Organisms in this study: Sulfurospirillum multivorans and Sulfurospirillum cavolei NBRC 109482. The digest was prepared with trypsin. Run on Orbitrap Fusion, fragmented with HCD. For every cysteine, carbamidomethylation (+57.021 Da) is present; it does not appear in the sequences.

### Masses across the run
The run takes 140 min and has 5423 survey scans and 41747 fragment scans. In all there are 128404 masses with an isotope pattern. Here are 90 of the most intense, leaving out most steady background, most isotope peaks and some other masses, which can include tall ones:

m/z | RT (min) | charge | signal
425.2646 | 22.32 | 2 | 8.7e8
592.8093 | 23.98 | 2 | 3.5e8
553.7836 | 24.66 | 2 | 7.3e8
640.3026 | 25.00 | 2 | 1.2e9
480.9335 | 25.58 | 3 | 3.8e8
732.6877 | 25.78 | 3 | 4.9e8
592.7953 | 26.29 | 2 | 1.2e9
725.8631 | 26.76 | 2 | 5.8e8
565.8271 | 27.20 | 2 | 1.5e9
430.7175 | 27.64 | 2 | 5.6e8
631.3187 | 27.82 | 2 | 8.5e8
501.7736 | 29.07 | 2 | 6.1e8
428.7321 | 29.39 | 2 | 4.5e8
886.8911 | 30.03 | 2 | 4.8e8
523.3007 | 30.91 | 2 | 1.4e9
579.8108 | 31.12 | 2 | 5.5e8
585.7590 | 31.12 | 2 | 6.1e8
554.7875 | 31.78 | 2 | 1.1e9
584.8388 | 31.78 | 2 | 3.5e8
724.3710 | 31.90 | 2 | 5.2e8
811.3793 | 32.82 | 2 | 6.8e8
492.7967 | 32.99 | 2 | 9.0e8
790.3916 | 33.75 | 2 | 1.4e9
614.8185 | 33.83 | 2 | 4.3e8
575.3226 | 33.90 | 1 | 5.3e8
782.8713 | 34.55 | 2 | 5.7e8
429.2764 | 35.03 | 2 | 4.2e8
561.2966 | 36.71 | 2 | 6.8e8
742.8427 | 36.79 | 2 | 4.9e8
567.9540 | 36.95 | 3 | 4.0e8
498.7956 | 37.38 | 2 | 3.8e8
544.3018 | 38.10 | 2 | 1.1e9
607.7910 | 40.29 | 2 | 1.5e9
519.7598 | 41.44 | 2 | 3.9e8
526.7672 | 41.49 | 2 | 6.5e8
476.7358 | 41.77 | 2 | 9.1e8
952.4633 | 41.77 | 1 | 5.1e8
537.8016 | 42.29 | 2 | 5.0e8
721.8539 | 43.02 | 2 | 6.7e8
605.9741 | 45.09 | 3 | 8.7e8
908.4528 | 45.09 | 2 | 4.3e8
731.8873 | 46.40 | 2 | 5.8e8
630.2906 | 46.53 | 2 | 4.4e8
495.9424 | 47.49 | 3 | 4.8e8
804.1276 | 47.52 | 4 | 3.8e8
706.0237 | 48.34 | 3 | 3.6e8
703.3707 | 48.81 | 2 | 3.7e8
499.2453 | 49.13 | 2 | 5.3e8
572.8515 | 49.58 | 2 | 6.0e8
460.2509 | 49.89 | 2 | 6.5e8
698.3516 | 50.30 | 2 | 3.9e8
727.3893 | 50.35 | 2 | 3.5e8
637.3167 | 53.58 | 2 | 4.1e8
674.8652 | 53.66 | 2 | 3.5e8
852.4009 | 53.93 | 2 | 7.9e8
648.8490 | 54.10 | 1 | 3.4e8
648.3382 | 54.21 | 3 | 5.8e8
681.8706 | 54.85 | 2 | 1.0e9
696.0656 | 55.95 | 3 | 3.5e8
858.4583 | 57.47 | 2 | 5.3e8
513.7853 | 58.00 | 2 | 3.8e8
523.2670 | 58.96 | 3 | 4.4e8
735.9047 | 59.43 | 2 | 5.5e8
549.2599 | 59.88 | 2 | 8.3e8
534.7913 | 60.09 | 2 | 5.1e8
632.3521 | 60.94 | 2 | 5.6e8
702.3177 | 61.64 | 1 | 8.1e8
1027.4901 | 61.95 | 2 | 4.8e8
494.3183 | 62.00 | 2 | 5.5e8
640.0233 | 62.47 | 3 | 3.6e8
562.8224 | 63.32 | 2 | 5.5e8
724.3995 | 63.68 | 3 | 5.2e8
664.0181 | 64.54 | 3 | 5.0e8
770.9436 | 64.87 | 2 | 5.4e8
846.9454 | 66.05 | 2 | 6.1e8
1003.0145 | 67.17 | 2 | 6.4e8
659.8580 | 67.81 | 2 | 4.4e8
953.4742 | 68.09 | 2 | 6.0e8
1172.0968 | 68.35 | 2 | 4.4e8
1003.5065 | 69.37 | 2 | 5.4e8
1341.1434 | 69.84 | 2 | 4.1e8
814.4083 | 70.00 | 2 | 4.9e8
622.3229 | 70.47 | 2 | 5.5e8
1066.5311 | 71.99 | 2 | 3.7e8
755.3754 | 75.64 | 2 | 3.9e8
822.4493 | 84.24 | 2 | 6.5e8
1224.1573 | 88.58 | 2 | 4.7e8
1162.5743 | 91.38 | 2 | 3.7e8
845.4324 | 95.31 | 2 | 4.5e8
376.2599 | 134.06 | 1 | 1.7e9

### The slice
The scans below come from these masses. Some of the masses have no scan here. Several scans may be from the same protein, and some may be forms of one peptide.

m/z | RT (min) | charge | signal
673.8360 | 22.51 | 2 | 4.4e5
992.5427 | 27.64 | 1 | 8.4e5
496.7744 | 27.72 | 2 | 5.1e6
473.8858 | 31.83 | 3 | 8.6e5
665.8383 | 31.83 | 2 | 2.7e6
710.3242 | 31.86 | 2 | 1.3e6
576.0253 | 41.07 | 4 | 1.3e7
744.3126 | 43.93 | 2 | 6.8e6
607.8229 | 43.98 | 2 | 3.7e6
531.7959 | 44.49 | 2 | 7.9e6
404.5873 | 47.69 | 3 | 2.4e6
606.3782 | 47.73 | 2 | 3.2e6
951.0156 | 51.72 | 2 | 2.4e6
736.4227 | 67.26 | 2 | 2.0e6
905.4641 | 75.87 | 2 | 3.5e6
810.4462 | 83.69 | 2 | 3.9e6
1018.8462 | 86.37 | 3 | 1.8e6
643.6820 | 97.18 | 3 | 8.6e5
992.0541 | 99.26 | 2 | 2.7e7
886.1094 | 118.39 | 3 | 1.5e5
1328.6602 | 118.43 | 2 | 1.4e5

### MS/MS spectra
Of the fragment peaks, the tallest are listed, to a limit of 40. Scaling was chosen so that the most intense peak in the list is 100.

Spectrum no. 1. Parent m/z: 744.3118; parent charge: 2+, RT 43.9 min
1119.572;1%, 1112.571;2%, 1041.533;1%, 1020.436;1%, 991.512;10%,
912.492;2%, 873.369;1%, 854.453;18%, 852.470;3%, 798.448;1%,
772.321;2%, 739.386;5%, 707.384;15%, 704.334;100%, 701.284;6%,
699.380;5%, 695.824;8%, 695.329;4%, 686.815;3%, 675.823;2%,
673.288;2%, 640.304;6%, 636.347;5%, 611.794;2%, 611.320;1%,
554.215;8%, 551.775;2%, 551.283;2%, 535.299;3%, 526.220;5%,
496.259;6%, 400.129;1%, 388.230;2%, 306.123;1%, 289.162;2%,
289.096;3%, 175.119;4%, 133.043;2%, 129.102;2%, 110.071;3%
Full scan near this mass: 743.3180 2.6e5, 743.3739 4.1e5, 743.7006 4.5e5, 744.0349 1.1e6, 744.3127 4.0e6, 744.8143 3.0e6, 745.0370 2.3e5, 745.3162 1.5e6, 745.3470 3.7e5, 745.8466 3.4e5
Suggested sequence: not identified

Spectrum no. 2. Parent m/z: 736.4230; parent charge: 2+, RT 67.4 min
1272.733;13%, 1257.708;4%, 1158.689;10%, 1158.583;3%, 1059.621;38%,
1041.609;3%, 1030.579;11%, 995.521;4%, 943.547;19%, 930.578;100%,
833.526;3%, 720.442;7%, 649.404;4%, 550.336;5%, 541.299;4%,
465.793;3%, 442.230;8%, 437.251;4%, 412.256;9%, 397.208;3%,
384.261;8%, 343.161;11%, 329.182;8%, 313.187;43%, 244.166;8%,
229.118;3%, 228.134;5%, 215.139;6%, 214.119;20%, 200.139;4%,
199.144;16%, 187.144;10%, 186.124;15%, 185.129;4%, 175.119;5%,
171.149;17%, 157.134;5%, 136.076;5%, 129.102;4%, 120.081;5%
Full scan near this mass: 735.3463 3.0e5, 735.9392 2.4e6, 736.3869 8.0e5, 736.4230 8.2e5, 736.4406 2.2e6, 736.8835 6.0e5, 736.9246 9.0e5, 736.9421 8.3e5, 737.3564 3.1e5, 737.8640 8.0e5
Suggested sequence: TLNLSPSALDTVLK
ID confidence: probable
Peak annotations:
ion	m/z
y1-H2O	129.102
a2	187.144
b2	215.139
b3	329.182
y9	943.547
y10	1030.579
y12	1257.708
Likely interfering peptide: VVNVEPIAVLYVR, charge 2, m/z 735.94; its peaks: y1 175.119, b2 199.144, b3 313.187, b4 412.256, y3 437.251, b5 541.299, y4 550.336, y5 649.404, y6 720.442, y7 833.526, y8 930.578, y9 1059.621, y10 1158.689, y11 1272.733

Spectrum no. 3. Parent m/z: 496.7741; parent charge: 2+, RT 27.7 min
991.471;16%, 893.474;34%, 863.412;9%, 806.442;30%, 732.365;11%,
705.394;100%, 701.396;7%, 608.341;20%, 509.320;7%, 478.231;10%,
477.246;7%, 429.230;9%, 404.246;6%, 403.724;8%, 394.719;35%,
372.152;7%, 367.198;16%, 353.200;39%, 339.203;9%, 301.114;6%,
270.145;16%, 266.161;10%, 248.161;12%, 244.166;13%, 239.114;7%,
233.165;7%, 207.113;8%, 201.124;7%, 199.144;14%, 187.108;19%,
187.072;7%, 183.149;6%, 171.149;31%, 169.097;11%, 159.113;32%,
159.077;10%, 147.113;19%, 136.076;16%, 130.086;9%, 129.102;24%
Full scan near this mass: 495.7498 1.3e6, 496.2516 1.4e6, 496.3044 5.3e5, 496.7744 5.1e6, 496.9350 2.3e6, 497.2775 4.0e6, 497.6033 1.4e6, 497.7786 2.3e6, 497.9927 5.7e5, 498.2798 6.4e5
Suggested sequence: VSTPIQGYK
ID confidence: confident
Peak annotations:
ion	m/z
y1-H2O	129.102
y1-NH3	130.086
immonium Y	136.076
y1	147.113
a2	159.113
b2-H2O	169.097
b2	187.108
b3-H2O	270.145
internal PIQ	339.203
y6^2	353.200
y3	367.198
y7-H2O^2	394.719
y7^2	403.724
y4-H2O	477.246
y4-NH3	478.231
y5	608.341
y6	705.394
y7	806.442
y8	893.474

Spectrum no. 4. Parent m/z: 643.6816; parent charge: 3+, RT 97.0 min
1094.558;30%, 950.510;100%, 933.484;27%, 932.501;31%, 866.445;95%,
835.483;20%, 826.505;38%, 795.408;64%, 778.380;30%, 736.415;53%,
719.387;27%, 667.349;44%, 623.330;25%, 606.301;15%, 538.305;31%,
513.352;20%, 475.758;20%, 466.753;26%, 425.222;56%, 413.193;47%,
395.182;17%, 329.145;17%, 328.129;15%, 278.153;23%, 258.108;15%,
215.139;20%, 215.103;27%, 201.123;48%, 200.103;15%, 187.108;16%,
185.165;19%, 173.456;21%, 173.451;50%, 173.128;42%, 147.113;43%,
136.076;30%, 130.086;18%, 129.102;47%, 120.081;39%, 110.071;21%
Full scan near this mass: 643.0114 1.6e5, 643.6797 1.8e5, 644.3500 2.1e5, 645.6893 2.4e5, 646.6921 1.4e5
Suggested sequence: QFHPLIVDIAQEIFMK
ID confidence: confident
Peak annotations:
ion	m/z
immonium H	110.071
immonium F	120.081
y1-H2O	129.102
y1-NH3	130.086
y1	147.113
internal VD-CO	187.108
internal AQ	200.103
internal VD	215.103
internal QE	258.108
y2	278.153
internal AQE	329.145
b3-H2O	395.182
b3	413.193
y3	425.222
b8-H2O^2	466.753
b8^2	475.758
y4	538.305
b5-NH3	606.301
b5	623.330
y5	667.349
b6-NH3	719.387
b6	736.415
y6-NH3	778.380
y6	795.408
b7	835.483
y7	866.445
b8-H2O	932.501
b8-NH3	933.484
b8	950.510
y9	1094.558

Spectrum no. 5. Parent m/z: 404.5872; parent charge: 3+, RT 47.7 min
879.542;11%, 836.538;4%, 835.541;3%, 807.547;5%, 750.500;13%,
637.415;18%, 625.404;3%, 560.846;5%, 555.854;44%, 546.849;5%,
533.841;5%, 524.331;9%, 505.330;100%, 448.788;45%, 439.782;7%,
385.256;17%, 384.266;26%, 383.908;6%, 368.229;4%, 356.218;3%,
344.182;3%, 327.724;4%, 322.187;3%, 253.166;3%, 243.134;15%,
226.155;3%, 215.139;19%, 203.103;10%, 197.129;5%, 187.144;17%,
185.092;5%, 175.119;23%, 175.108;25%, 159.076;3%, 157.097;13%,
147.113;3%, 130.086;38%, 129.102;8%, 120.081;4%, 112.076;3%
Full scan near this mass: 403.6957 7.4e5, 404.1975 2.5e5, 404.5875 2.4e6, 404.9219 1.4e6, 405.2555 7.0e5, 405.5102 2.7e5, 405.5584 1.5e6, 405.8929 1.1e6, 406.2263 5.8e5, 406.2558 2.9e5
Suggested sequence: TTLEILRPLR
ID confidence: confident
Peak annotations:
ion	m/z
a2	175.108
y1	175.119
b2-H2O	185.092
internal TL-CO	187.144
internal TL-H2O	197.129
b2	203.103
internal TL	215.139
internal LE	243.134
y5^2	327.724
internal TLE	344.182
internal LEI	356.218
y3-NH3	368.229
y6^2	384.266
y3	385.256
y7-H2O^2	439.782
y7^2	448.788
y8^2	505.330
y4-NH3	524.331
y9-H2O^2	546.849
y9^2	555.854
y5-NH3	637.415
y6-NH3	750.500
y7-NH3	879.542

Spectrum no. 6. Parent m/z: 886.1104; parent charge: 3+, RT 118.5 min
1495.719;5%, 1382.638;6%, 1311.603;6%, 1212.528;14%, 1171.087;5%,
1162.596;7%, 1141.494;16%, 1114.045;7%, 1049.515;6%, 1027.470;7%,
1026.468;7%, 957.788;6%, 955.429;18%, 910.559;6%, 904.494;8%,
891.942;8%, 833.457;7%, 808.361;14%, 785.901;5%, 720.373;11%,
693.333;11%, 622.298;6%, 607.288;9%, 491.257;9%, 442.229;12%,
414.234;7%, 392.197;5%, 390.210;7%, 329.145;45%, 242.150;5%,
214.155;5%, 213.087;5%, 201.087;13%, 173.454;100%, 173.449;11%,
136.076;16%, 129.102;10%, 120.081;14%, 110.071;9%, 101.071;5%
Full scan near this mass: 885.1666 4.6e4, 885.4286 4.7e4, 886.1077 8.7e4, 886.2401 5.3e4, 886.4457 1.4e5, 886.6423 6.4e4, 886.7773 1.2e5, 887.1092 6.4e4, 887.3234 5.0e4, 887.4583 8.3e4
Suggested sequence: AEQIPFFSQIIAVADAFDAMTTNR
ID confidence: confident
Peak annotations:
ion	m/z
immonium Q	101.071
immonium F	120.081
b2	201.087
internal QI-CO	214.155
internal QI	242.150
b3	329.145
y3	390.210
internal PFF	392.197
a4	414.234
b4	442.229
y4	491.257
internal PFFSQ	607.288
y5	622.298
y6	693.333
internal PFFSQI	720.373
y7	808.361
y8	955.429
y9	1026.468
y9 M+1	1027.470
y10	1141.494
y11	1212.528
y12	1311.603
y13	1382.638
y14	1495.719

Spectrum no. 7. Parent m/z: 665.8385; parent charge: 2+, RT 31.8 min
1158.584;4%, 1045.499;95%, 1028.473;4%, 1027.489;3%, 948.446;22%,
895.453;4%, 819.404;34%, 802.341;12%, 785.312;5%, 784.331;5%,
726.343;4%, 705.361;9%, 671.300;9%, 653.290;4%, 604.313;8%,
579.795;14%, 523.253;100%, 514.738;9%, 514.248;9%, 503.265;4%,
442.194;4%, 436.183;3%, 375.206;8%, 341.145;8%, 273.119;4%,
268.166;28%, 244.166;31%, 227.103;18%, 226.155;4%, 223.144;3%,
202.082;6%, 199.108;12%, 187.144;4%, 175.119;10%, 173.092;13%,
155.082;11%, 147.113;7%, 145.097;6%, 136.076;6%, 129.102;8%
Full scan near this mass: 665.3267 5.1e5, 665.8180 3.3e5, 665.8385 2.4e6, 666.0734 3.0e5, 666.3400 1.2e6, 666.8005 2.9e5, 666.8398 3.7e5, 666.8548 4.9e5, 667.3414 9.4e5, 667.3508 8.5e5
Suggested sequence: ATLPENTTQMPK
ID confidence: confident
Peak annotations:
ion	m/z
y1-H2O	129.102
a2	145.097
y1	147.113
b2-H2O	155.082
b2	173.092
internal PE-CO	199.108
y2-H2O	226.155
internal PE	227.103
y2	244.166
b3-H2O	268.166
internal PEN	341.145
y3	375.206
internal PENT	442.194
y4	503.265
y9-H2O^2	514.248
y9-NH3^2	514.738
y9^2	523.253
y10^2	579.795
y5	604.313
internal PENTTQ	671.300
y6	705.361
y7	819.404
y8	948.446
y9-H2O	1027.489
y9-NH3	1028.473
y9	1045.499
y10	1158.584

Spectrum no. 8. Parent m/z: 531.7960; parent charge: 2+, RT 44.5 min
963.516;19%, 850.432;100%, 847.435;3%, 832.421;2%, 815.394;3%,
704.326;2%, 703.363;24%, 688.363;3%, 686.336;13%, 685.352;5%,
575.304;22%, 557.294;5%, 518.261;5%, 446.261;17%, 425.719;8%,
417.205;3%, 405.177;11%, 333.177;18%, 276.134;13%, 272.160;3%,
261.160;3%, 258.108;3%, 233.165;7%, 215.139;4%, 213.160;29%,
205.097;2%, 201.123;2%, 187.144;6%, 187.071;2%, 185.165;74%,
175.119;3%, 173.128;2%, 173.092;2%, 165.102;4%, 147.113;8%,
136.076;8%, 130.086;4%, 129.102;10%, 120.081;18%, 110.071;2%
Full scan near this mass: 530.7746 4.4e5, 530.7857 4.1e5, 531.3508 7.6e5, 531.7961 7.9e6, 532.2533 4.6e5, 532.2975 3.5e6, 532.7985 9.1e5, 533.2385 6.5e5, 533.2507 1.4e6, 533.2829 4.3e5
Suggested sequence: VLFQEIGEK
ID confidence: confident
Peak annotations:
ion	m/z
immonium F	120.081
y1-H2O	129.102
y1-NH3	130.086
y1	147.113
a2	185.165
internal GE	187.071
b2	213.160
internal LF-CO	233.165
internal QE	258.108
internal LF	261.160
internal FQ	276.134
y3	333.177
internal FQE	405.177
y7-NH3^2	417.205
y7^2	425.719
y4	446.261
internal LFQE	518.261
y5-H2O	557.294
y5	575.304
y6-H2O	685.352
y6-NH3	686.336
y6	703.363
y7-H2O	832.421
y7	850.432
y8	963.516

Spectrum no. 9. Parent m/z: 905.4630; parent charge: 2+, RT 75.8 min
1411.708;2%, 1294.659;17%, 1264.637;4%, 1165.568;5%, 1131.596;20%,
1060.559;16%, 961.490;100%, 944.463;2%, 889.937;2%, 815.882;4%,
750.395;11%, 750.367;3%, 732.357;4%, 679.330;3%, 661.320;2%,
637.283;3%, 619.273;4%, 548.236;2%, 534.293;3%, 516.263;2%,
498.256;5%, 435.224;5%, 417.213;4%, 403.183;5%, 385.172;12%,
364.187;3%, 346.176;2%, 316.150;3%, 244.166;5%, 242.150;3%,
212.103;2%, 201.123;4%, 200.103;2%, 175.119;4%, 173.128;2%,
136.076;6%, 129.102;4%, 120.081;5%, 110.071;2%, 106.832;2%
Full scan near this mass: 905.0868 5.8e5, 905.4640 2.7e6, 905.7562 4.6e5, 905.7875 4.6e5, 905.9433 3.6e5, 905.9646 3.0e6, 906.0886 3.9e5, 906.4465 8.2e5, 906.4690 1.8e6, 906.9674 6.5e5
Suggested sequence: SDISLYAVPNPPFSFR
ID confidence: confident
Peak annotations:
ion	m/z
immonium F	120.081
immonium Y	136.076
internal IS-CO	173.128
y1	175.119
internal IS	201.123
internal PN	212.103
b3	316.150
internal SLY-H2O	346.176
internal SLY	364.187
b4-H2O	385.172
b4	403.183
internal SLYA	435.224
b5-H2O	498.256
b5	516.263
b6-H2O	661.320
b6	679.330
b7-H2O	732.357
b7	750.367
y6	750.395
y8-NH3	944.463
y8	961.490
y9	1060.559
y10	1131.596
y11	1294.659

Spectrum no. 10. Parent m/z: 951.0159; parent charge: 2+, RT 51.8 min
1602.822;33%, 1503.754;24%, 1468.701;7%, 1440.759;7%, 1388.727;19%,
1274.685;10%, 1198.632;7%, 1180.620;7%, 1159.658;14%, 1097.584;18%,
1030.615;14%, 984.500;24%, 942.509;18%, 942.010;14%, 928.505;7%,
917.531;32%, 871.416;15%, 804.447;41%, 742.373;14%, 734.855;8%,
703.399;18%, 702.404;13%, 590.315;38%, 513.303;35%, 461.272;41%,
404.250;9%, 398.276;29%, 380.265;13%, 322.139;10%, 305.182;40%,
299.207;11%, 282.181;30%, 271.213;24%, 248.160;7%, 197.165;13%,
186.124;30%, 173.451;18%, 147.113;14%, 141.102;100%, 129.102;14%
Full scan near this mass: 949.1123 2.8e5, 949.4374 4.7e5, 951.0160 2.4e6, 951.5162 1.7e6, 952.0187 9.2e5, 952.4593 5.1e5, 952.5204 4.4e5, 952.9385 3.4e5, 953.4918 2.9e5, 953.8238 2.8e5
Suggested sequence: unknown

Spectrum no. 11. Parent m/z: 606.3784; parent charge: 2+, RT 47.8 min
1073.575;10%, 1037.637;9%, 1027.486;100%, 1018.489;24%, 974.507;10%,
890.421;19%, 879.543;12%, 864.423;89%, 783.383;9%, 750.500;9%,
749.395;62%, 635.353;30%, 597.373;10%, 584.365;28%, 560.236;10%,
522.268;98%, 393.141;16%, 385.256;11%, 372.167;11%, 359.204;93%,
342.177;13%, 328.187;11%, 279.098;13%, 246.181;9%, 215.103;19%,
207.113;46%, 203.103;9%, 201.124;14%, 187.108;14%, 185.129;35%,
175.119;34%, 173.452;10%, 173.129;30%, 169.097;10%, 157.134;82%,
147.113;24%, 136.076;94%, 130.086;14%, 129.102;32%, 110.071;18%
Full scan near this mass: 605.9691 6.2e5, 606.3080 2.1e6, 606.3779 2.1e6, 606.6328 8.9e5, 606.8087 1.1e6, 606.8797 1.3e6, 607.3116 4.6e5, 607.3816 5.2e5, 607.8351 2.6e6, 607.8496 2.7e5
Same neutral mass as scan 5, in a different charge state and at about the same time. Shared peaks include that scan's b2, y1 and y3.
Suggested sequence: TTLEILRPLR
ID confidence: probable
Peak annotations:
ion	m/z
y1	175.119
b2	203.103
y3	385.256
precursor-H2O^2	597.373
y6-NH3	750.500
y7-NH3	879.543
b9	1037.637
Likely interfering peptide: ALYDNLYPSR, charge 2, m/z 606.31; its peaks: b2 185.129, y3 359.204, y4 522.268, y5 635.353, y6 749.395, y7 864.423, y8 1027.486

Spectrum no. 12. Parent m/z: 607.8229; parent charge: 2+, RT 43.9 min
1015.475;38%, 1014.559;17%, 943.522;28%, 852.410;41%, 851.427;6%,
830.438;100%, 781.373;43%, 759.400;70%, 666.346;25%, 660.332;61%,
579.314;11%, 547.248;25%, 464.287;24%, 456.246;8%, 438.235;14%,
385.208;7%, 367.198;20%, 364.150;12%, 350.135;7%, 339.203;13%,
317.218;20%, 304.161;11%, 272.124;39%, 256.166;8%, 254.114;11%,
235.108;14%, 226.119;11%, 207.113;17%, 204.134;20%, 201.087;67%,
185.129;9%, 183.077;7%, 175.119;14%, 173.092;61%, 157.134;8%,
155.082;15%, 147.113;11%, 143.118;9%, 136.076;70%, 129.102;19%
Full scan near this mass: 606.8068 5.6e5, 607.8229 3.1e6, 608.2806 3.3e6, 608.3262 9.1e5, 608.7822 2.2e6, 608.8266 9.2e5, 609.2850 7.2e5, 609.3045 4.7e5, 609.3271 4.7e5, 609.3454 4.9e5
Suggested sequence: EAALAVLNEER
ID confidence: confident
Peak annotations:
ion	m/z
internal AL-CO	157.134
a2	173.092
y1	175.119
b2-H2O	183.077
internal AL	185.129
b2	201.087
b3-H2O	254.114
internal AAL	256.166
b3	272.124
y2	304.161
b4-H2O	367.198
b4	385.208
b5-H2O	438.235
b5	456.246
y4	547.248
y5	660.332
y6	759.400
y7	830.438
y8	943.522
y9	1014.559

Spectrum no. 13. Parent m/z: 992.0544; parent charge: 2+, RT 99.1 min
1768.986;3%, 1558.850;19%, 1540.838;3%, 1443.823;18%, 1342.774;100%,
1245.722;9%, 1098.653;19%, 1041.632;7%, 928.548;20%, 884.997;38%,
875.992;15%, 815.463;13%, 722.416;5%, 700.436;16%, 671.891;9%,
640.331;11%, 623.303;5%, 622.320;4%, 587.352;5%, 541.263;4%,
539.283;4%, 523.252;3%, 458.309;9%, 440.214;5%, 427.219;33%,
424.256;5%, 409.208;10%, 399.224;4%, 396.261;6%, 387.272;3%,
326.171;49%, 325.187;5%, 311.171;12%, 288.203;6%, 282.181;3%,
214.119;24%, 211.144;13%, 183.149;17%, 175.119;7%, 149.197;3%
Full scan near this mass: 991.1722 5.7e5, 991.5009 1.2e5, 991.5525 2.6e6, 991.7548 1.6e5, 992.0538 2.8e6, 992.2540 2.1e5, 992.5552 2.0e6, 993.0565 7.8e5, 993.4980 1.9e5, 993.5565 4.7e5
Suggested sequence: unknown

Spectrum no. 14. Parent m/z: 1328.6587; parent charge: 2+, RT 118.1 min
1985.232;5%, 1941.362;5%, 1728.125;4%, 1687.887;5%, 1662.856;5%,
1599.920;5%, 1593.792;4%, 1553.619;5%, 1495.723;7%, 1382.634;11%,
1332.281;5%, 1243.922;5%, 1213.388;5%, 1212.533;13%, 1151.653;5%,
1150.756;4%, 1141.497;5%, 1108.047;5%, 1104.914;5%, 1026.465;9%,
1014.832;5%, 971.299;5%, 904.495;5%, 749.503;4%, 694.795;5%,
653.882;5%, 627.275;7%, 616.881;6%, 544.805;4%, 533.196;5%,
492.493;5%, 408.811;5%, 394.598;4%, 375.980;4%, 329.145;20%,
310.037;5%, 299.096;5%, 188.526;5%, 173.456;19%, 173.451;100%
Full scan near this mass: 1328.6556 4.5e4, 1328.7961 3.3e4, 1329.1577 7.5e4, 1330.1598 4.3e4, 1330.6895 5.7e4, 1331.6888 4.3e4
The same neutral mass as scan 6, in a different charge state and at about the same time. Shared peaks include scan 6's b3, y9, y10, y11, y13 and y14.
Suggested sequence: AEQIPFFSQIIAVADAFDAMTTNR
ID confidence: probable
Peak annotations:
ion	m/z
b3	329.145
y9	1026.465
y20^2	1108.047
y10	1141.497
y11	1212.533
y13	1382.634
y14	1495.723

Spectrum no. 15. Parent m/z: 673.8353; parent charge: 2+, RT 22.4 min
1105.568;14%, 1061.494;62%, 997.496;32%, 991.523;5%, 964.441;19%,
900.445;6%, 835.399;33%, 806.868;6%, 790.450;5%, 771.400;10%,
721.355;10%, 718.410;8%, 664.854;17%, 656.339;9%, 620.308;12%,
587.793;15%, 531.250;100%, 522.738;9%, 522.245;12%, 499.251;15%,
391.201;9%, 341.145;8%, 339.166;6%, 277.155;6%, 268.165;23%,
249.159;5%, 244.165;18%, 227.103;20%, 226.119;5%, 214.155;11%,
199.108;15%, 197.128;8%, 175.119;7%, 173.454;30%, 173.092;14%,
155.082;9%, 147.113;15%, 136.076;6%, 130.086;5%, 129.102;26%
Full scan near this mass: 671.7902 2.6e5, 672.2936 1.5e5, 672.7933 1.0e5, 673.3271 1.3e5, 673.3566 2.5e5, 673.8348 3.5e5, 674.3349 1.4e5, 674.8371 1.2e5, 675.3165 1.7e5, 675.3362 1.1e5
Against scan 7, the neutral mass is about 15.99 Da heavier. The peaks in common include scan 7's b2, y1 and y2. Moved by the same mass: scan 7's y3 to 391.201, y5 to 620.308, y6 to 721.355, y7 to 835.399, y8 to 964.441.
Suggested sequence: ATLPENTTQM[Oxidation]PK
ID confidence: confident
Peak annotations:
ion	m/z
y1-H2O	129.102
y1-NH3	130.086
y1	147.113
b2-H2O	155.082
b2	173.092
internal PE-CO	199.108
internal PE	227.103
y2	244.165
b3-H2O	268.165
internal PEN	341.145
y3	391.201
y9-CH4SO^2	499.251
y9-H2O^2	522.245
y9-NH3^2	522.738
y9^2	531.250
y10^2	587.793
y5	620.308
y6	721.355
y7-CH4SO	771.400
y7	835.399
y8-CH4SO	900.445
y8	964.441
y9-CH4SO	997.496
y9	1061.494

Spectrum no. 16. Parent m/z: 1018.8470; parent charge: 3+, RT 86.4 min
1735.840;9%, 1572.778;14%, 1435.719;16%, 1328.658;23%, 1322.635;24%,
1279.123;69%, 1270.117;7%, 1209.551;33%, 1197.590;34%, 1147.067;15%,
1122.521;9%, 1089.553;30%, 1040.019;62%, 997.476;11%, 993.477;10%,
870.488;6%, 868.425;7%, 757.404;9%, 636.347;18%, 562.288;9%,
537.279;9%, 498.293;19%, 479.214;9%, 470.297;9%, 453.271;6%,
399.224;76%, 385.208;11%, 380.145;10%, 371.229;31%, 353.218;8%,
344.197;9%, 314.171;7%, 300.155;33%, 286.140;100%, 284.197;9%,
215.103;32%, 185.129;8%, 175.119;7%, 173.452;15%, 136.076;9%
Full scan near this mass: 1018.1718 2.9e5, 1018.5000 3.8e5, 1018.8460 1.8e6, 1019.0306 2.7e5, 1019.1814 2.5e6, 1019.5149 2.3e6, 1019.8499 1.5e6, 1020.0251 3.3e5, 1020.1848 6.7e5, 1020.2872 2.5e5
Suggested sequence: VDALVYTDVPFVYHLISENQDVAQYR
ID confidence: confident
Peak annotations:
ion	m/z
immonium Y	136.076
y1	175.119
internal AL	185.129
b2	215.103
internal ALV	284.197
b3	286.140
internal DAL	300.155
internal VPF	344.197
a4	371.229
internal YTD	380.145
b4	399.224
a5	470.297
internal VYTD	479.214
b5	498.293
y4	537.279
y5	636.347
internal PFVYHL	757.404
y14^2	868.425
y8	993.477
y17^2	1040.019
y18^2	1089.553
y9	1122.521
y19^2	1147.067
y20^2	1197.590
y10	1209.551
y21-H2O^2	1270.117
y21^2	1279.123
y11	1322.635
y22^2	1328.658
y12	1435.719
y13	1572.778
y14	1735.840

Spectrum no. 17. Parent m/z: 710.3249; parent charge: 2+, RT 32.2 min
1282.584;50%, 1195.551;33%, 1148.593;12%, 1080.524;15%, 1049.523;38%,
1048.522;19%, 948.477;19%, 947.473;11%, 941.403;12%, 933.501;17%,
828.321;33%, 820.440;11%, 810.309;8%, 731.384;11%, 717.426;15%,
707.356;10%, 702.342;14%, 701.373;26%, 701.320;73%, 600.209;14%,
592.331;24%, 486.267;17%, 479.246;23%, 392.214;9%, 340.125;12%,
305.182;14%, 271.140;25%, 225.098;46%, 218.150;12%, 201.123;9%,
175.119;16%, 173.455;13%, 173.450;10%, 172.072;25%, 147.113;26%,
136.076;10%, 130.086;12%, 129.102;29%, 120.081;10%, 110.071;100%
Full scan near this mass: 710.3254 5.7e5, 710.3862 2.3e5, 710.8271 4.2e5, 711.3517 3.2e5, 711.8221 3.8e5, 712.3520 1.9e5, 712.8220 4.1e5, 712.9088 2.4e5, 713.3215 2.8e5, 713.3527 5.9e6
Suggested sequence: HSDMELDISSSAK
ID confidence: confident
Peak annotations:
ion	m/z
immonium H	110.071
y1-H2O	129.102
y1-NH3	130.086
y1	147.113
y2-NH3	201.123
y2	218.150
b2	225.098
y3	305.182
b3	340.125
y4	392.214
y5	479.246
y6	592.331
b5	600.209
precursor-H2O^2	701.320
y7	707.356
b7-H2O	810.309
y8	820.440
b7	828.321
b8	941.403
y10	1080.524
y11	1195.551
y12	1282.584

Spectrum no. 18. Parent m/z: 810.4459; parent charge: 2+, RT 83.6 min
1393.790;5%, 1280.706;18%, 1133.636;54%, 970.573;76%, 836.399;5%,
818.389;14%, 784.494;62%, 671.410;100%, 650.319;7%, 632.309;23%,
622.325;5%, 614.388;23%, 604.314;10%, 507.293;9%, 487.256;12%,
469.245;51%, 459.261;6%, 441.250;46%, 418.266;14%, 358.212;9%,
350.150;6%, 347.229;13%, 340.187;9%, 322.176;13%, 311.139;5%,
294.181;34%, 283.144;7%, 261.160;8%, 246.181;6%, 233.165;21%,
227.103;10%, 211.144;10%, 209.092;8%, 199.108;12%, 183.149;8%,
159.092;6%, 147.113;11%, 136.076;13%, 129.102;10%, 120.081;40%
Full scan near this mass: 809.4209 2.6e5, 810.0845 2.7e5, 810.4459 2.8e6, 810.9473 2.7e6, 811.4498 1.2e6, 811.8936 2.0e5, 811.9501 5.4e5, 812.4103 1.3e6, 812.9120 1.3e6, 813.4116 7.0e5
Suggested sequence: EPLFYWLGPVATVK
ID confidence: confident
Peak annotations:
ion	m/z
immonium F	120.081
y1-H2O	129.102
immonium Y	136.076
y1	147.113
immonium W	159.092
internal PL-CO	183.149
a2	199.108
b2-H2O	209.092
internal PL	211.144
b2	227.103
internal LF-CO	233.165
y2	246.181
internal LF	261.160
internal FY-CO	283.144
internal FY	311.139
b3-H2O	322.176
b3	340.187
y3	347.229
internal YW	350.150
internal PLF	358.212
y4	418.266
a4	459.261
b4-H2O	469.245
b4	487.256
y6	614.388
a5	622.325
b5-H2O	632.309
b5	650.319
y7	671.410
y8	784.494
b6-H2O	818.389
b6	836.399
y9	970.573
y10	1133.636
y11	1280.706
y12	1393.790

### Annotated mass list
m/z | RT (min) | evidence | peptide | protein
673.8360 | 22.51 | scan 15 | ATLPENTTQM[Oxidation]PK | HD/GGDEF domain regulatory protein (A0AA86E075)
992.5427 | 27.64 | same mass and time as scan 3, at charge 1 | VSTPIQGYK | Periplasmic substrate-binding protein (A0AA86ANA4)
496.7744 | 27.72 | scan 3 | VSTPIQGYK | Periplasmic substrate-binding protein (A0AA86ANA4)
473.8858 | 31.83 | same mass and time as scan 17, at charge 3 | HSDMELDISSSAK | HD/GGDEF domain regulatory protein (A0AA86E075)
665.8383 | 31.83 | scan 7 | ATLPENTTQMPK | HD/GGDEF domain regulatory protein (A0AA86E075)
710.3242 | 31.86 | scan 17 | HSDMELDISSSAK | HD/GGDEF domain regulatory protein (A0AA86E075)
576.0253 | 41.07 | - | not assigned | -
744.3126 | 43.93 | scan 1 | not assigned | -
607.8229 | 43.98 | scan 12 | EAALAVLNEER | HD/GGDEF domain regulatory protein (A0AA86E075)
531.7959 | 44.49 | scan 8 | VLFQEIGEK | Periplasmic substrate-binding protein (A0AA86ANA4)
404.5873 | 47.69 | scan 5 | TTLEILRPLR | Periplasmic substrate-binding protein (A0AA86ANA4)
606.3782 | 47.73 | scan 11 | TTLEILRPLR | Periplasmic substrate-binding protein (A0AA86ANA4)
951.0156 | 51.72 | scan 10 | not assigned | -
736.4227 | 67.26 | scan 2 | TLNLSPSALDTVLK | HD/GGDEF domain regulatory protein (A0AA86E075)
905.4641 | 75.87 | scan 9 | SDISLYAVPNPPFSFR | Periplasmic substrate-binding protein (A0AA86ANA4)
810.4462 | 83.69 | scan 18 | EPLFYWLGPVATVK | Periplasmic substrate-binding protein (A0AA86ANA4)
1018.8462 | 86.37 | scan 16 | VDALVYTDVPFVYHLISENQDVAQYR | Periplasmic substrate-binding protein (A0AA86ANA4)
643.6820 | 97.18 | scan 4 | QFHPLIVDIAQEIFMK | HD/GGDEF domain regulatory protein (A0AA86E075)
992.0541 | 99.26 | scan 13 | not assigned | -
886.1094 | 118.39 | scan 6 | AEQIPFFSQIIAVADAFDAMTTNR | HD/GGDEF domain regulatory protein (A0AA86E075)
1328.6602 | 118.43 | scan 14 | AEQIPFFSQIIAVADAFDAMTTNR | HD/GGDEF domain regulatory protein (A0AA86E075)

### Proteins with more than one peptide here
- Scans 2, 4, 6, 7, 12, 14, 15 and 17: 6 peptides of HD/GGDEF domain regulatory protein (SMUL_2142, A0AA86E075). These scans cover residues 94-120, 343-366, 375-385 and 388-415 of its 557 residues.
- Scans 3, 5, 8, 9, 11, 16 and 18: 6 peptides of Periplasmic substrate-binding protein (SMUL_2575, A0AA86ANA4). These scans cover residues 24-39, 98-111, 127-136, 148-156, 164-172 and 179-204 of its 263 residues.